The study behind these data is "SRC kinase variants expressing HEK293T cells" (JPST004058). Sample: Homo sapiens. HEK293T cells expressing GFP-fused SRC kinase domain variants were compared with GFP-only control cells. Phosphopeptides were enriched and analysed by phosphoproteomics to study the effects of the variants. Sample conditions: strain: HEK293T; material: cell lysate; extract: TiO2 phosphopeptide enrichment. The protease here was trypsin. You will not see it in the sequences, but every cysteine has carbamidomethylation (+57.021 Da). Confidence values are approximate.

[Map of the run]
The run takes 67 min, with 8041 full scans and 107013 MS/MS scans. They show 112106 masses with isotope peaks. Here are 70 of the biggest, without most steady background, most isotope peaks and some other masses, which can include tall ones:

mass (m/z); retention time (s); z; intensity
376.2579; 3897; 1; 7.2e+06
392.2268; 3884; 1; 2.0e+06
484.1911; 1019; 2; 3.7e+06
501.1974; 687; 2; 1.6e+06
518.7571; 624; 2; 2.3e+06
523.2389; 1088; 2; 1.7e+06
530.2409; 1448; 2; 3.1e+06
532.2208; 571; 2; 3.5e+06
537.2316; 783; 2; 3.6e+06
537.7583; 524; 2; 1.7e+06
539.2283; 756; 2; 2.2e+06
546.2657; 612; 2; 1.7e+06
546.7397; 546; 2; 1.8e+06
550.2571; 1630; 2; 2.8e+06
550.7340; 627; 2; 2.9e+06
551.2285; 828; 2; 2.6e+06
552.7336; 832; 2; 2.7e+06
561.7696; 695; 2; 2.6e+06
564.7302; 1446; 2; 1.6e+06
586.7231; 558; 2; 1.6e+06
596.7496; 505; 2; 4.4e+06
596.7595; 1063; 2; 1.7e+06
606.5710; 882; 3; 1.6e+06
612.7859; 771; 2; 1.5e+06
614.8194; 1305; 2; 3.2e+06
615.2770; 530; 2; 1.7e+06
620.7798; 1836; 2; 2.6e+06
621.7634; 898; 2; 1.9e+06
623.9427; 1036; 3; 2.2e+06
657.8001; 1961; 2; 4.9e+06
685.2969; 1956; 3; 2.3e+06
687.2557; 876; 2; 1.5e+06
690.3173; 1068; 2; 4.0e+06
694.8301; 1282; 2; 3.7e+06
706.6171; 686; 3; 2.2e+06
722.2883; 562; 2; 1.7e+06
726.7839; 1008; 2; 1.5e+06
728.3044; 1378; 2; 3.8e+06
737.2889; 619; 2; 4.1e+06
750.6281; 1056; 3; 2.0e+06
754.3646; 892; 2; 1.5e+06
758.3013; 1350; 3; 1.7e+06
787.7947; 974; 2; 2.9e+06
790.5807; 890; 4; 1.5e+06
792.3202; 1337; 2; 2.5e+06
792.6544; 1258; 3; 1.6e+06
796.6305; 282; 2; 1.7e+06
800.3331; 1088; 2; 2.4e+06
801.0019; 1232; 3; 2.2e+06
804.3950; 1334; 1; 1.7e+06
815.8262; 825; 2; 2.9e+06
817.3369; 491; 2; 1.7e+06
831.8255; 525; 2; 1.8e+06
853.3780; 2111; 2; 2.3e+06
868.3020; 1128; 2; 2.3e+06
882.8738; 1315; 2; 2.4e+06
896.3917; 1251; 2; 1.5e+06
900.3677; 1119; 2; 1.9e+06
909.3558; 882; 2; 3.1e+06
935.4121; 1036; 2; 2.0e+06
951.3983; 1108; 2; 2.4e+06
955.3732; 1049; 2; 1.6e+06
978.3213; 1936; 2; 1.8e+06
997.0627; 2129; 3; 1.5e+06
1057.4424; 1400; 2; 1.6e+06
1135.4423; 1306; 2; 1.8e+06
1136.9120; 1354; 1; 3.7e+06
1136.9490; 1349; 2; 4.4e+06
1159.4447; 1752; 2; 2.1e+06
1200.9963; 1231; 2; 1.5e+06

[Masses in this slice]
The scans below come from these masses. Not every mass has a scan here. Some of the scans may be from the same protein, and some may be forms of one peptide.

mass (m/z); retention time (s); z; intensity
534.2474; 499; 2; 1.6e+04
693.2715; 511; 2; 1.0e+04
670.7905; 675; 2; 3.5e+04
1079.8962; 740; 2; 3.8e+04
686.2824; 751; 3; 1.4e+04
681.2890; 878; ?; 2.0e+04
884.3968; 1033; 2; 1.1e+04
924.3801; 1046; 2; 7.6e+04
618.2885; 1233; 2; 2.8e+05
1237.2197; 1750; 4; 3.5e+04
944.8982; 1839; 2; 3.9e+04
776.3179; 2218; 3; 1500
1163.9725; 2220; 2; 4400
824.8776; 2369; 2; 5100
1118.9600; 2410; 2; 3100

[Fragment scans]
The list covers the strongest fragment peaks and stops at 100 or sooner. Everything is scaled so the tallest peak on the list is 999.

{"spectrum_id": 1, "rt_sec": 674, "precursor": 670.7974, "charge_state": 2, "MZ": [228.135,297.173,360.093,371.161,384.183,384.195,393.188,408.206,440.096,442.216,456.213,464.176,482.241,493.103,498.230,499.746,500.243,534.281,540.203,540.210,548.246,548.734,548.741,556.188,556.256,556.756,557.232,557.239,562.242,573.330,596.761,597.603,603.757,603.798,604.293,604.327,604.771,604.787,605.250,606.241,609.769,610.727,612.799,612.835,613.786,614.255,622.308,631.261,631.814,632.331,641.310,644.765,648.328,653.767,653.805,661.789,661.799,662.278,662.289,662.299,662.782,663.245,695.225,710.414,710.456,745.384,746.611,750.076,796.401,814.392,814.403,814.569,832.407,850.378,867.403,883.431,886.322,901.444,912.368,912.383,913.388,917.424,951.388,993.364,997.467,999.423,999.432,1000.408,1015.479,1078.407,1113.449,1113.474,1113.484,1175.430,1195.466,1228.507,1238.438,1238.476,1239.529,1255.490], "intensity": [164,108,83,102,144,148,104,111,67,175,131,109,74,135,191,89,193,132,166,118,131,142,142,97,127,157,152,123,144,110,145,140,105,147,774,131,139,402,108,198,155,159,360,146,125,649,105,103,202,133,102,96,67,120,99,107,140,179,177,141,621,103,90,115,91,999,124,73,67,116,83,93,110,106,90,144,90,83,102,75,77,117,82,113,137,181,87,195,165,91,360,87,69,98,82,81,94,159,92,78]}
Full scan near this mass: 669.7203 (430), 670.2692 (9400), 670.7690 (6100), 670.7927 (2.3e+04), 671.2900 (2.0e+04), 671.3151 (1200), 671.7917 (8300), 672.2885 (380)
Annotation: 228.135 (b2); 498.230 (b5-H3PO4); 557.232 (y11++); 605.250 (y12-H2O++); 614.255 (y12++); 648.328 (y7); 661.789 (precursor-H2O++); 662.278 (precursor-NH3++); 745.384 (y8); 814.403 (y9-H3PO4); 901.444 (y10-H3PO4); 912.383 (y9); 913.388 (y9 M+1); 999.423 (y10); 1015.479 (y11-H3PO4); 1113.449 (y11)
Call: LNNSS(+79.97)PNSSGGVK
Posterior probability: 0.85
Runners-up: LNNS(+79.97)SPNSSGGVK, 0.10
From: RNA polymerase II elongation factor ELL2 (ELL2, O00472)

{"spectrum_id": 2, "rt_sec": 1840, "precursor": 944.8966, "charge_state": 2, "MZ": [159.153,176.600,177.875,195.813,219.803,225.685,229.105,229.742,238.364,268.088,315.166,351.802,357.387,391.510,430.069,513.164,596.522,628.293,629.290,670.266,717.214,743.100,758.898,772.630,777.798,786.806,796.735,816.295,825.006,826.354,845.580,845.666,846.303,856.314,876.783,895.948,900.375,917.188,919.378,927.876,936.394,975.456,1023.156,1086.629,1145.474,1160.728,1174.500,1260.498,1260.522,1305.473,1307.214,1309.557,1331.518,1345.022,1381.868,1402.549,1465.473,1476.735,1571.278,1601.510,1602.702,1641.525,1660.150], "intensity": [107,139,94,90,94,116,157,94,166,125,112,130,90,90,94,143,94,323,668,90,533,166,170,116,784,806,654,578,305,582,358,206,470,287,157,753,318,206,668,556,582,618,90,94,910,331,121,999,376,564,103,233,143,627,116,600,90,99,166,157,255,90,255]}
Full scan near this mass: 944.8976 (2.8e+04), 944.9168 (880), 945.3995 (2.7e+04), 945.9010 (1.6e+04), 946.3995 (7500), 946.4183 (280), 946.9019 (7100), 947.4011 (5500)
Annotation: 629.290 (b5); 786.806 (y15-NH3++); 900.375 (b8-H2O); 936.394 (precursor-NH3++); 1145.474 (y11); 1260.498 (y12); 1331.518 (y13)
Call: WLEEADSSSGS(+79.97)PTSIDK
Posterior probability: 0.25
Runners-up: WLEEADSSSGSPTS(+79.97)IDK, 0.15; WLEEADSSSGSPT(+79.97)SIDK, 0.10; anything else, 0.50
From: POU domain, class 3, transcription factor 2 (POU3F2, P20265), if the peptide is right

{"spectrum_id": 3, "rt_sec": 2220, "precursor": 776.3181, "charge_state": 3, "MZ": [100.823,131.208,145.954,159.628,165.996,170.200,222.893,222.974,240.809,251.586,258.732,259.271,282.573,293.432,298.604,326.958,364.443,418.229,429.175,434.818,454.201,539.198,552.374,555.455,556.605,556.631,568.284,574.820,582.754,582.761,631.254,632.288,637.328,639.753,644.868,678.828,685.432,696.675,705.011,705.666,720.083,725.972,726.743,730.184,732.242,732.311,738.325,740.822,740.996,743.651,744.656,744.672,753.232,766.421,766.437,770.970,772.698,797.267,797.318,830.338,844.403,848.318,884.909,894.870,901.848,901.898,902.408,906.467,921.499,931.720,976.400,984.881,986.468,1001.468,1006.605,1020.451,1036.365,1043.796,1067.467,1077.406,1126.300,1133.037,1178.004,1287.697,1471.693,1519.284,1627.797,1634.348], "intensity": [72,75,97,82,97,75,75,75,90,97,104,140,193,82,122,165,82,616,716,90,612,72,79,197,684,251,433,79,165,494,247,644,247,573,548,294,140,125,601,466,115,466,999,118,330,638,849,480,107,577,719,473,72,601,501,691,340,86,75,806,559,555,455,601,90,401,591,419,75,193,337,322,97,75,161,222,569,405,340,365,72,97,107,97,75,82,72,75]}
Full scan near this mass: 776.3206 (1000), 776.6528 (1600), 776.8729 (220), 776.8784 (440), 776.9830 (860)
Annotation: 418.229 (y7-H3PO4++); 582.761 (y10++); 743.651 (precursor-H3PO4+++); 766.421 (y6); 848.318 (b8); 984.881 (y17++); 1020.451 (y8)
Call: GTEAS(+79.97)PPQNNSGSSS(+79.97)PVFTFR
Posterior probability: 0.65
Runners-up: GTEAS(+79.97)PPQNNSGSS(+79.97)SPVFTFR, 0.10; GTEASPPQNNS(+79.97)GSSS(+79.97)PVFTFR, 0.05; anything else, 0.20
From: Calmodulin-regulated spectrin-associated protein 3 (CAMSAP3, Q9P1Y5), if the peptide is right

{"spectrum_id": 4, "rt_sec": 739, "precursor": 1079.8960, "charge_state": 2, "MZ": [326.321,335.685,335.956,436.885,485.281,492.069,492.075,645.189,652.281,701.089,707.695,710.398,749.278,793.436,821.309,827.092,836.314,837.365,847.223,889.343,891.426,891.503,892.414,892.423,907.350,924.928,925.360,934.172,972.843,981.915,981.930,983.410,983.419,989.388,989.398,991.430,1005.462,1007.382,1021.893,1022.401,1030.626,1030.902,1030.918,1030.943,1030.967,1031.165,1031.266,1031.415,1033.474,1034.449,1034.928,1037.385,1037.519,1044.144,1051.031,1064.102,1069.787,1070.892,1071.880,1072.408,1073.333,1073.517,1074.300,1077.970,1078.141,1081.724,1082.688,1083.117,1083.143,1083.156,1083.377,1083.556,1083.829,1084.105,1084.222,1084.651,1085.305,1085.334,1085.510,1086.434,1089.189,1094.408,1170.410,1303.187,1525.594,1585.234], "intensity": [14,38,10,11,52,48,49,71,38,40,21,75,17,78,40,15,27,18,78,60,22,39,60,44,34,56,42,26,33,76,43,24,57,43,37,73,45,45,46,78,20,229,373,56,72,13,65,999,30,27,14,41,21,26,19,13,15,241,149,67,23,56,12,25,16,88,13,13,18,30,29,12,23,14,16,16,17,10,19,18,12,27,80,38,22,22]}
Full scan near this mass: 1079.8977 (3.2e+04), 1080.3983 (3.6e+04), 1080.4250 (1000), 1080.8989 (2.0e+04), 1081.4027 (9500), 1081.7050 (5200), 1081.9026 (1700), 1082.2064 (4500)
Annotation: 485.281 (b4); 652.281 (b5); 710.398 (b6-H3PO4); 891.426 (b7-H3PO4); 989.398 (b7); 1030.902 (precursor-H3PO4++); 1070.892 (precursor-H2O++); 1072.408 (y10-H3PO4); 1073.333 (y9); 1086.434 (b8); 1170.410 (y10)
Call: SQIRS(+79.97)RT(+79.97)PSAS(+79.97)NDDQQE
Posterior probability: 0.25
Runners-up: SQIRS(+79.97)RT(+79.97)PS(+79.97)ASNDDQQE, 0.15; S(+79.97)QIRSRT(+79.97)PSAS(+79.97)NDDQQE, 0.05; anything else, 0.55
From: Small glutamine-rich tetratricopeptide repeat-containing protein alpha (SGTA, O43765), if the peptide is right

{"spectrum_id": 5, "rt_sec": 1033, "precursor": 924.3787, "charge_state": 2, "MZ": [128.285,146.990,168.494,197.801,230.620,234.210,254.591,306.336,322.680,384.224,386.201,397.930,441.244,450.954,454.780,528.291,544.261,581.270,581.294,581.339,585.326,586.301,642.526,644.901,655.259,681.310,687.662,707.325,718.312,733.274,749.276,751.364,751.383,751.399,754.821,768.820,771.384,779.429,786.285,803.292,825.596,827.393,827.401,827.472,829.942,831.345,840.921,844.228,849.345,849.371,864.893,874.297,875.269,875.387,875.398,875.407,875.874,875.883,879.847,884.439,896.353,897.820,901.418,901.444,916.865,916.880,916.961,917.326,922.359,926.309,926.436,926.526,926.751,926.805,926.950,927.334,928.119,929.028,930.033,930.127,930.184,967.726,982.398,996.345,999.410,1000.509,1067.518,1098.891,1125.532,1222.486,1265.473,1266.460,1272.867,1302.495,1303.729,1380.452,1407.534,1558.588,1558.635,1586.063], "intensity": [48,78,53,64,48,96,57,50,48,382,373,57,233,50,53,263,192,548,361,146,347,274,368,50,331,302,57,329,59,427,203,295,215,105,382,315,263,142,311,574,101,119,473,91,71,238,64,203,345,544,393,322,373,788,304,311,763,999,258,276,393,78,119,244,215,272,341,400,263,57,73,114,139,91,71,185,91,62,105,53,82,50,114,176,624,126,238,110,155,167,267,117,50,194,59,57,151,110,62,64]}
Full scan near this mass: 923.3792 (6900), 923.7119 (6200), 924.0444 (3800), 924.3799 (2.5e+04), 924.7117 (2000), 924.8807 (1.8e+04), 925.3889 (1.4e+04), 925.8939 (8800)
Annotation: 384.224 (b5); 441.244 (b6); 581.270 (y5); 655.259 (y13-H3PO4++); 707.325 (y7-H3PO4); 751.383 (b10-H3PO4); 754.821 (y16-H3PO4++); 831.345 (b10-H2O); 849.345 (b10); 875.387 (precursor-H3PO4++); 901.418 (y9-H3PO4); 999.410 (y9); 1222.486 (y12-H3PO4); 1407.534 (y13); 1558.588 (b17)
Call: VAAAAGSGPS(+79.97)PPGS(+79.97)PGHDR
Posterior probability: 0.85
Runners-up: anything else, 0.15
From: Phosphatidylinositol 4-kinase type 2-alpha (PI4K2A, Q9BTU6)

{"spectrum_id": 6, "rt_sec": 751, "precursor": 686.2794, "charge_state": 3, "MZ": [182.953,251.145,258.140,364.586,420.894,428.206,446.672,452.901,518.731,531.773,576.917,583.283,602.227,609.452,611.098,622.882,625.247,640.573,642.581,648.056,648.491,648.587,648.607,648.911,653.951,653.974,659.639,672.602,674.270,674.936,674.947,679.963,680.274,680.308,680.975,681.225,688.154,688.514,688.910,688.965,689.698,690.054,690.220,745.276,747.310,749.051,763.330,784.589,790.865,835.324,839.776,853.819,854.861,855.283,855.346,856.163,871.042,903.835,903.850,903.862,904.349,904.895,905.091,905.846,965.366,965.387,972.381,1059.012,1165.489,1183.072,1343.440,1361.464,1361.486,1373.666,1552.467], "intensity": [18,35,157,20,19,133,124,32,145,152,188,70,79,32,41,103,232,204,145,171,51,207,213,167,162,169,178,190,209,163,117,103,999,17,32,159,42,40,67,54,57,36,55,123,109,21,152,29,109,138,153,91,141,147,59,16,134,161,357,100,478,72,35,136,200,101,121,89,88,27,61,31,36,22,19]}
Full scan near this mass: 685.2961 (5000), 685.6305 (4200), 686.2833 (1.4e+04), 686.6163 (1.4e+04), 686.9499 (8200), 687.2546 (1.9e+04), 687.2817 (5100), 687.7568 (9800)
Annotation: 446.672 (y6++); 518.731 (b8++); 648.587 (y14+++); 680.274 (precursor-H2O+++); 681.225 (y9++); 745.276 (y10++); 903.850 (y13++); 904.349 (y13++ M+1); 972.381 (y14++); 1165.489 (b9); 1343.440 (y9-H2O); 1361.464 (y9)
Call: IHTSEKPY(+79.97)EY(+79.97)RECGK
Posterior probability: 0.90
Runners-up: n/a
From: Zinc finger protein 566 (ZNF566, Q969W8)

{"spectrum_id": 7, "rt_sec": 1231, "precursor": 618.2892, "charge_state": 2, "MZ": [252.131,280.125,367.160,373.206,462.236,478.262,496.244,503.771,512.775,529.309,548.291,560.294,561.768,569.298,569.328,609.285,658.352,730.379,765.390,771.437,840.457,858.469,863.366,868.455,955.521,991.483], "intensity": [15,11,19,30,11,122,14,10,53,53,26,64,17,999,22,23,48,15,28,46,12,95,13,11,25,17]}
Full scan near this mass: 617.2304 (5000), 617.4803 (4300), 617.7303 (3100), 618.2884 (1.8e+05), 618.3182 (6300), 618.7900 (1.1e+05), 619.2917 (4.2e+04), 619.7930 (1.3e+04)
Annotation: 367.160 (b4-H3PO4); 373.206 (y3); 478.262 (y8++); 496.244 (b9-H3PO4++); 512.775 (y9-H3PO4++); 529.309 (y4); 561.768 (y9++); 569.298 (precursor-H3PO4++); 609.285 (precursor-H2O++); 658.352 (y5); 765.390 (b7-H3PO4); 771.437 (y6); 840.457 (y7-H2O); 858.469 (y7); 863.366 (b7); 955.521 (y8); 991.483 (b9-H3PO4)
Call: (+42.01)-AS(+79.97)PSLERPEK
Posterior probability: 0.99
Runners-up: n/a
From: KRR1 small subunit processome component homolog (KRR1, Q13601)

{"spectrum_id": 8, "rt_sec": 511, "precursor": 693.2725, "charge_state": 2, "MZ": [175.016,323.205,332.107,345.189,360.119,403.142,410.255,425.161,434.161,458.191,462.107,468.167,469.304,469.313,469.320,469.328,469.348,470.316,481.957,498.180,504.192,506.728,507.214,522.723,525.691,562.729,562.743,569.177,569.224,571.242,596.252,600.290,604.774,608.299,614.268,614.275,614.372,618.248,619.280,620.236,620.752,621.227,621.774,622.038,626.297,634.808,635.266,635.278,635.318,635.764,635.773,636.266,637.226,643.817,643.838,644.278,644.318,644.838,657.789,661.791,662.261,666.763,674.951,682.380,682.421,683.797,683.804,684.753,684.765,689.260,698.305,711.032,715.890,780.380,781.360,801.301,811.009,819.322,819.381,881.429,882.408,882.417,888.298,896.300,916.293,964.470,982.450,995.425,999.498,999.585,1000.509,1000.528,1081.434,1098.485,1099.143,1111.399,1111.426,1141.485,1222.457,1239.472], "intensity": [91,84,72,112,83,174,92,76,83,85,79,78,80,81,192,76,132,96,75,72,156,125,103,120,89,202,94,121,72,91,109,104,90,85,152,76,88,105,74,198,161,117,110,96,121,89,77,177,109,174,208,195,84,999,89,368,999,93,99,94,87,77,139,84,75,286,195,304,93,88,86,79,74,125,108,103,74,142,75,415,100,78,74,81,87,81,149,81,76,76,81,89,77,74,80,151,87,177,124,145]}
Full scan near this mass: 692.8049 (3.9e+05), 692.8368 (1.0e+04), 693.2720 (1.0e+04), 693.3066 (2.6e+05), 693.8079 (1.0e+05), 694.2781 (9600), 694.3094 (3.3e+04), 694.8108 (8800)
Annotation: none made
Call: not identified

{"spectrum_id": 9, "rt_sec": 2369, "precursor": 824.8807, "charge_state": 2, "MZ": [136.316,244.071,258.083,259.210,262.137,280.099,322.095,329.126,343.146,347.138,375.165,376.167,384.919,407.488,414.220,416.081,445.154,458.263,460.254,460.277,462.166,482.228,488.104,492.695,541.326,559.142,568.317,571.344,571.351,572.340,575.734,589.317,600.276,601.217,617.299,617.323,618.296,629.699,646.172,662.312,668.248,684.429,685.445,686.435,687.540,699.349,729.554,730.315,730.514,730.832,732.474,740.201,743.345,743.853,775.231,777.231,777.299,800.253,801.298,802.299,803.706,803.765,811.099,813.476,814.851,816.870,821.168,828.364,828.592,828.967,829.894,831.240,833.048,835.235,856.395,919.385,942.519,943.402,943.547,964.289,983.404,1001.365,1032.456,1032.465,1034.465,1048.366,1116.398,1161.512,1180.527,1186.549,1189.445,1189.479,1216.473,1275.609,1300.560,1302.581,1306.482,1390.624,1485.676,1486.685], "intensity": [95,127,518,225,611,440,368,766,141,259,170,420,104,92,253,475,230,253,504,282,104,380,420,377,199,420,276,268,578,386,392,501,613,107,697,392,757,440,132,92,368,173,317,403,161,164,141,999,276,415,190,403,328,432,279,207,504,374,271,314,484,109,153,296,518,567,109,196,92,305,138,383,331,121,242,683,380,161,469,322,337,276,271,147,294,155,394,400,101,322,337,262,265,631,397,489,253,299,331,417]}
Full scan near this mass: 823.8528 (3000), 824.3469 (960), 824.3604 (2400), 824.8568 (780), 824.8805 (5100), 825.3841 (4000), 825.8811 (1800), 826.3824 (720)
Annotation: 262.137 (y2); 375.165 (b3); 460.277 (y4); 589.317 (y5); 600.276 (b5-NH3); 617.299 (b5); 743.345 (y12++); 919.385 (y7); 1032.465 (y8); 1161.512 (y9); 1189.479 (b9); 1485.676 (y12); 1486.685 (y12 M+1)
Call: YPNIELSY(+79.97)EVVDK
Posterior probability: 0.99
Runners-up: n/a
From: U5 small nuclear ribonucleoprotein 200 kDa helicase (SNRNP200, O75643)

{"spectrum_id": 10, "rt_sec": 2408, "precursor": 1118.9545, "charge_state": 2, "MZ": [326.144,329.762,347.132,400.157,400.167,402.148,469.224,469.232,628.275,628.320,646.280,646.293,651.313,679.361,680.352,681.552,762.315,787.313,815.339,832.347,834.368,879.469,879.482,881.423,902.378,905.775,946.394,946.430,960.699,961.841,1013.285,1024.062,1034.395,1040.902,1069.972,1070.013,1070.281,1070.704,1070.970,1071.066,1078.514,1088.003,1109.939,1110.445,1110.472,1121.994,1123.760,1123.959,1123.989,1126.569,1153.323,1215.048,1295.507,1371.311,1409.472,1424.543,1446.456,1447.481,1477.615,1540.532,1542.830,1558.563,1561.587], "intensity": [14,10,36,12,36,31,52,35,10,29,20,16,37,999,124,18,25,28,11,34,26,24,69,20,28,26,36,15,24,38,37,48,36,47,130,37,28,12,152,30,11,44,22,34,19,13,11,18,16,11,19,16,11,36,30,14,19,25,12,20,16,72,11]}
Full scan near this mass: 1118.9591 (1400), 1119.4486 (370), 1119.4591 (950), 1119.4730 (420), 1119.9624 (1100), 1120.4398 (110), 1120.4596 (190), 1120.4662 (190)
Annotation: 347.132 (b3); 400.167 (b4-H2O); 469.224 (y3); 628.275 (b6-H2O); 646.280 (b6); 679.361 (y5); 787.313 (y13-H2O++); 815.339 (b8-NH3); 832.347 (b8); 879.482 (y7); 1069.972 (precursor-H3PO4++); 1109.939 (precursor-H2O++); 1110.445 (precursor-NH3++); 1540.532 (b14-H2O); 1558.563 (b14)
Call: MNTAVEDAS(+79.97)DDESIPIMYR
Posterior probability: 0.45
Runners-up: MNTAVEDASDDES(+79.97)IPIMYR, 0.05; anything else, 0.50
From: ZZ-type zinc finger-containing protein 3 (ZZZ3, Q8IYH5), if the peptide is right

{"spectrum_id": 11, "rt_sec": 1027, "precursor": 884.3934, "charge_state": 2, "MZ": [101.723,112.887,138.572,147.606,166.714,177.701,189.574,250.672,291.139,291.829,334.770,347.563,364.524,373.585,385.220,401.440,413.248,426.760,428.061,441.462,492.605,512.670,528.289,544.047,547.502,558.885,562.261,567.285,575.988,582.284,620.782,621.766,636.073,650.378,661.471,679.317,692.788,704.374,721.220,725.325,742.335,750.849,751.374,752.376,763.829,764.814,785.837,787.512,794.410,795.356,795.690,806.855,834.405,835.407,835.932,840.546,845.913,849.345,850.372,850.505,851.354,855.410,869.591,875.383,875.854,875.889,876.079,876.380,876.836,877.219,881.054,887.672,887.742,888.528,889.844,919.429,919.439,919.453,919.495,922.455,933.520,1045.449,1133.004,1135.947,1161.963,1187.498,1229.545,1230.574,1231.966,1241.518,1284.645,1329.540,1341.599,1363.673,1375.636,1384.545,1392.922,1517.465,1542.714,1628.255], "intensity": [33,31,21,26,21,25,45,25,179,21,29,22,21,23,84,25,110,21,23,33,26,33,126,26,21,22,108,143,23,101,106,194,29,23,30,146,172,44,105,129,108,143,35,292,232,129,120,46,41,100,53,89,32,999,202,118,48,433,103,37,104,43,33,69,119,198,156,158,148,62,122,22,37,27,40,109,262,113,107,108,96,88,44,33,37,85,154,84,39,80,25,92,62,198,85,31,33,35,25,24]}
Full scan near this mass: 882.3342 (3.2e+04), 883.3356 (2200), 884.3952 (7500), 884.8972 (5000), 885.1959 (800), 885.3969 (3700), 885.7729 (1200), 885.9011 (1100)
Annotation: 567.285 (b8-H2O); 679.317 (y15-H3PO4++); 692.788 (y14++); 725.325 (y7); 751.374 (b10-H3PO4); 763.829 (y16++); 835.407 (precursor-H3PO4++); 849.345 (b10); 875.383 (precursor-H2O++); 875.889 (precursor-NH3++); 919.439 (y9); 1187.498 (b14); 1229.545 (y13-H3PO4); 1341.599 (b16); 1384.545 (y14)
Call: VAAAAGSGPS(+79.97)PPGSPGHDR
Posterior probability: 0.60
Runners-up: VAAAAGS(+79.97)GPSPPGSPGHDR, 0.30
From: Phosphatidylinositol 4-kinase type 2-alpha (PI4K2A, Q9BTU6)

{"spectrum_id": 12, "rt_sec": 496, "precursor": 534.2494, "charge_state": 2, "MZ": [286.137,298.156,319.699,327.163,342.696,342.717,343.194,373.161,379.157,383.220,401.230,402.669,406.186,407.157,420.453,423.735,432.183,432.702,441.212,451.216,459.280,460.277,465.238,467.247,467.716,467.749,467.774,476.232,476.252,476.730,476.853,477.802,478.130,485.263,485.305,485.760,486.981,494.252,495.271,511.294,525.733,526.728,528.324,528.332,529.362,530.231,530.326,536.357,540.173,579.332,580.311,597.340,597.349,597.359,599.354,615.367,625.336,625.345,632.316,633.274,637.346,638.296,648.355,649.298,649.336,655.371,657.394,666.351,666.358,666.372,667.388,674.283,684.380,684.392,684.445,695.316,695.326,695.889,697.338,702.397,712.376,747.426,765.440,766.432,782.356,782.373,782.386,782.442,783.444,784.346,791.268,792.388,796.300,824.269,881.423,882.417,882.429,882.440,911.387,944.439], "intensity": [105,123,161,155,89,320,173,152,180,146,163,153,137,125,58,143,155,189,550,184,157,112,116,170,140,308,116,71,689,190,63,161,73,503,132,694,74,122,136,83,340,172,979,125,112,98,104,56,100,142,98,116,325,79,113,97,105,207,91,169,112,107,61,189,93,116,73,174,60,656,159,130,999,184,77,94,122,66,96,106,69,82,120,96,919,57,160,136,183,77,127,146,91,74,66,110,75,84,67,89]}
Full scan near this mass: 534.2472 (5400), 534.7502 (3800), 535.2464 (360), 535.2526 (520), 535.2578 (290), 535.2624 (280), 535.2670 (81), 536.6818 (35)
Annotation: 286.137 (b3); 342.696 (y6-H3PO4++); 432.702 (y7-NH3++); 441.212 (y7++); 476.730 (y8++); 485.263 (precursor-H3PO4++); 511.294 (y4-NH3); 525.733 (precursor-NH3++); 528.324 (y4); 540.173 (b5); 597.349 (y5-H3PO4); 684.380 (y6-H3PO4); 695.326 (y5); 782.356 (y6); 783.444 (y7-H3PO4); 881.423 (y7); 882.429 (y7 M+1)
Call: DAVSS(+79.97)PQKR
Posterior probability: 0.98
Runners-up: n/a
From: RNA polymerase II elongation factor ELL2 (ELL2, O00472)

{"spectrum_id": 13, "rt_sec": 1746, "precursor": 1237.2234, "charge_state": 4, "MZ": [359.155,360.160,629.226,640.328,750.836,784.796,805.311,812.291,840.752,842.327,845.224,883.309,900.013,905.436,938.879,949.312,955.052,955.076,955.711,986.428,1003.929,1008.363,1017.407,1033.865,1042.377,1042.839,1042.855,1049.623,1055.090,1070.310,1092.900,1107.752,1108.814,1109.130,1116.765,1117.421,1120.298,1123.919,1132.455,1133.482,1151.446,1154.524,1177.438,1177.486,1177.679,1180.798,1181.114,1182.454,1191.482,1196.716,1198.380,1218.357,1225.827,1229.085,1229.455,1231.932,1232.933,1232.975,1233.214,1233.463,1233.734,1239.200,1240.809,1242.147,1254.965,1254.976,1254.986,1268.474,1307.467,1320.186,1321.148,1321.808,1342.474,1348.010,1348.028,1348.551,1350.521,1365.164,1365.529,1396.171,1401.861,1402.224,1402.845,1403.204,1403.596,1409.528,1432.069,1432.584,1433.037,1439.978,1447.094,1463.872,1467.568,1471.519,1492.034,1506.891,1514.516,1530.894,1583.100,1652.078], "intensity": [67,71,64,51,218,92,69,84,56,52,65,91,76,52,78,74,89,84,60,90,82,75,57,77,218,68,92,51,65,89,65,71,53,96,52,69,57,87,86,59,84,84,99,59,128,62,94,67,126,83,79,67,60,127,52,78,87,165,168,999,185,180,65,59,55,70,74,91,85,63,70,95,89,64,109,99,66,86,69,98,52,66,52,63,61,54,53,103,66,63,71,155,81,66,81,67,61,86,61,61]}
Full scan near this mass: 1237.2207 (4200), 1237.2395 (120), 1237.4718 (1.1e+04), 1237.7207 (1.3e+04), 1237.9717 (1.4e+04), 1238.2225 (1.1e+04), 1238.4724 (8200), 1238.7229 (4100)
Annotation: none made
Call: no reliable match

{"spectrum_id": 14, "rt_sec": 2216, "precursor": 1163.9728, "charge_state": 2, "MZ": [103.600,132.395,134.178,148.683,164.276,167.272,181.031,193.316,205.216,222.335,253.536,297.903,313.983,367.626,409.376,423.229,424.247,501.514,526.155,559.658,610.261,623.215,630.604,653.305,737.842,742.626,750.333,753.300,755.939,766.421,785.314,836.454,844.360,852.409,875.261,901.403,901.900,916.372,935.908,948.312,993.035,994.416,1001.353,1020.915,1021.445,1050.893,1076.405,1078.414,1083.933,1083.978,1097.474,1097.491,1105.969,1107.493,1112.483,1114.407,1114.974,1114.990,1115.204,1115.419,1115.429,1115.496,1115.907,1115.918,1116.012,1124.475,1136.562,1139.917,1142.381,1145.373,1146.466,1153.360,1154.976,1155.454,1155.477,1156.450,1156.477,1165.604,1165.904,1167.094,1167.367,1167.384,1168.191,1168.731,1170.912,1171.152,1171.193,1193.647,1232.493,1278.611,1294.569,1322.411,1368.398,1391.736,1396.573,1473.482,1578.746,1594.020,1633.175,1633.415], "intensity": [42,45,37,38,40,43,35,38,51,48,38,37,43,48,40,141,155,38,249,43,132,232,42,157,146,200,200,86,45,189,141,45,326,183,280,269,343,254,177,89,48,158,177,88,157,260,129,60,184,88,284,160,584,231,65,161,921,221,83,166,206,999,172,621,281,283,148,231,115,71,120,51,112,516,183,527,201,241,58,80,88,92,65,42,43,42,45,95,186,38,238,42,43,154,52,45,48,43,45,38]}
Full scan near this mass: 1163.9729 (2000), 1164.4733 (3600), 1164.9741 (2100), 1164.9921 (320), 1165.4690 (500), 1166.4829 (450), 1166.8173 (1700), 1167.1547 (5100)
Annotation: 423.229 (y3); 526.155 (b5); 623.215 (b6); 750.333 (b8-H3PO4); 766.421 (y6); 844.360 (y15-NH3++); 852.409 (y16-H3PO4++); 901.403 (y16++); 901.900 (y16++ M+1); 935.908 (y17-H3PO4++); 1076.405 (b10); 1107.493 (y9); 1114.990 (precursor-H3PO4++); 1154.976 (precursor-H2O++); 1155.454 (precursor-NH3++); 1155.477 (precursor-H2O++ M+1)
Call: GTEAS(+79.97)PPQNNSGSSS(+79.97)PVFTFR
Posterior probability: 0.70
Runners-up: GTEAS(+79.97)PPQNNSGSS(+79.97)SPVFTFR, 0.10; GTEAS(+79.97)PPQNNSGS(+79.97)SSPVFTFR, 0.05
From: Calmodulin-regulated spectrin-associated protein 3 (CAMSAP3, Q9P1Y5)

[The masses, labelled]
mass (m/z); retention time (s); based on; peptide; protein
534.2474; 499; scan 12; DAVSS(+79.97)PQKR; ELL2
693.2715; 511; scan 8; unknown; -
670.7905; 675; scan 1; LNNSS(+79.97)PNSSGGVK (site uncertain); ELL2
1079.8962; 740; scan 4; SQIRS(+79.97)RT(+79.97)PSAS(+79.97)NDDQQE (only a guess); SGTA, if the peptide is right
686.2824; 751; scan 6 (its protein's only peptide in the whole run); IHTSEKPY(+79.97)EY(+79.97)RECGK; ZNF566 (rests on one peptide)
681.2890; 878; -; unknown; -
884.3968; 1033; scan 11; VAAAAGSGPS(+79.97)PPGSPGHDR (site uncertain); PI4K2A
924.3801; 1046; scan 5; VAAAAGSGPS(+79.97)PPGS(+79.97)PGHDR; PI4K2A
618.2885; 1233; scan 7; (+42.01)-AS(+79.97)PSLERPEK; KRR1
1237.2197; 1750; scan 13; unknown; -
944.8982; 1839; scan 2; WLEEADSSSGS(+79.97)PTSIDK (only a guess); POU3F2, if the peptide is right
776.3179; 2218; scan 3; GTEAS(+79.97)PPQNNSGSSS(+79.97)PVFTFR (uncertain); CAMSAP3, if the peptide is right
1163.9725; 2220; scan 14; GTEAS(+79.97)PPQNNSGSSS(+79.97)PVFTFR (site uncertain); CAMSAP3
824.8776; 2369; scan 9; YPNIELSY(+79.97)EVVDK; SNRNP200
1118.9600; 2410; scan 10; MNTAVEDAS(+79.97)DDESIPIMYR (only a guess); ZZZ3, if the peptide is right

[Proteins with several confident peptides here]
- Scans 1 and 12: 2 peptides of RNA polymerase II elongation factor ELL2 (ELL2, O00472). These scans cover residues 312-320 and 499-511 of its 640 residues.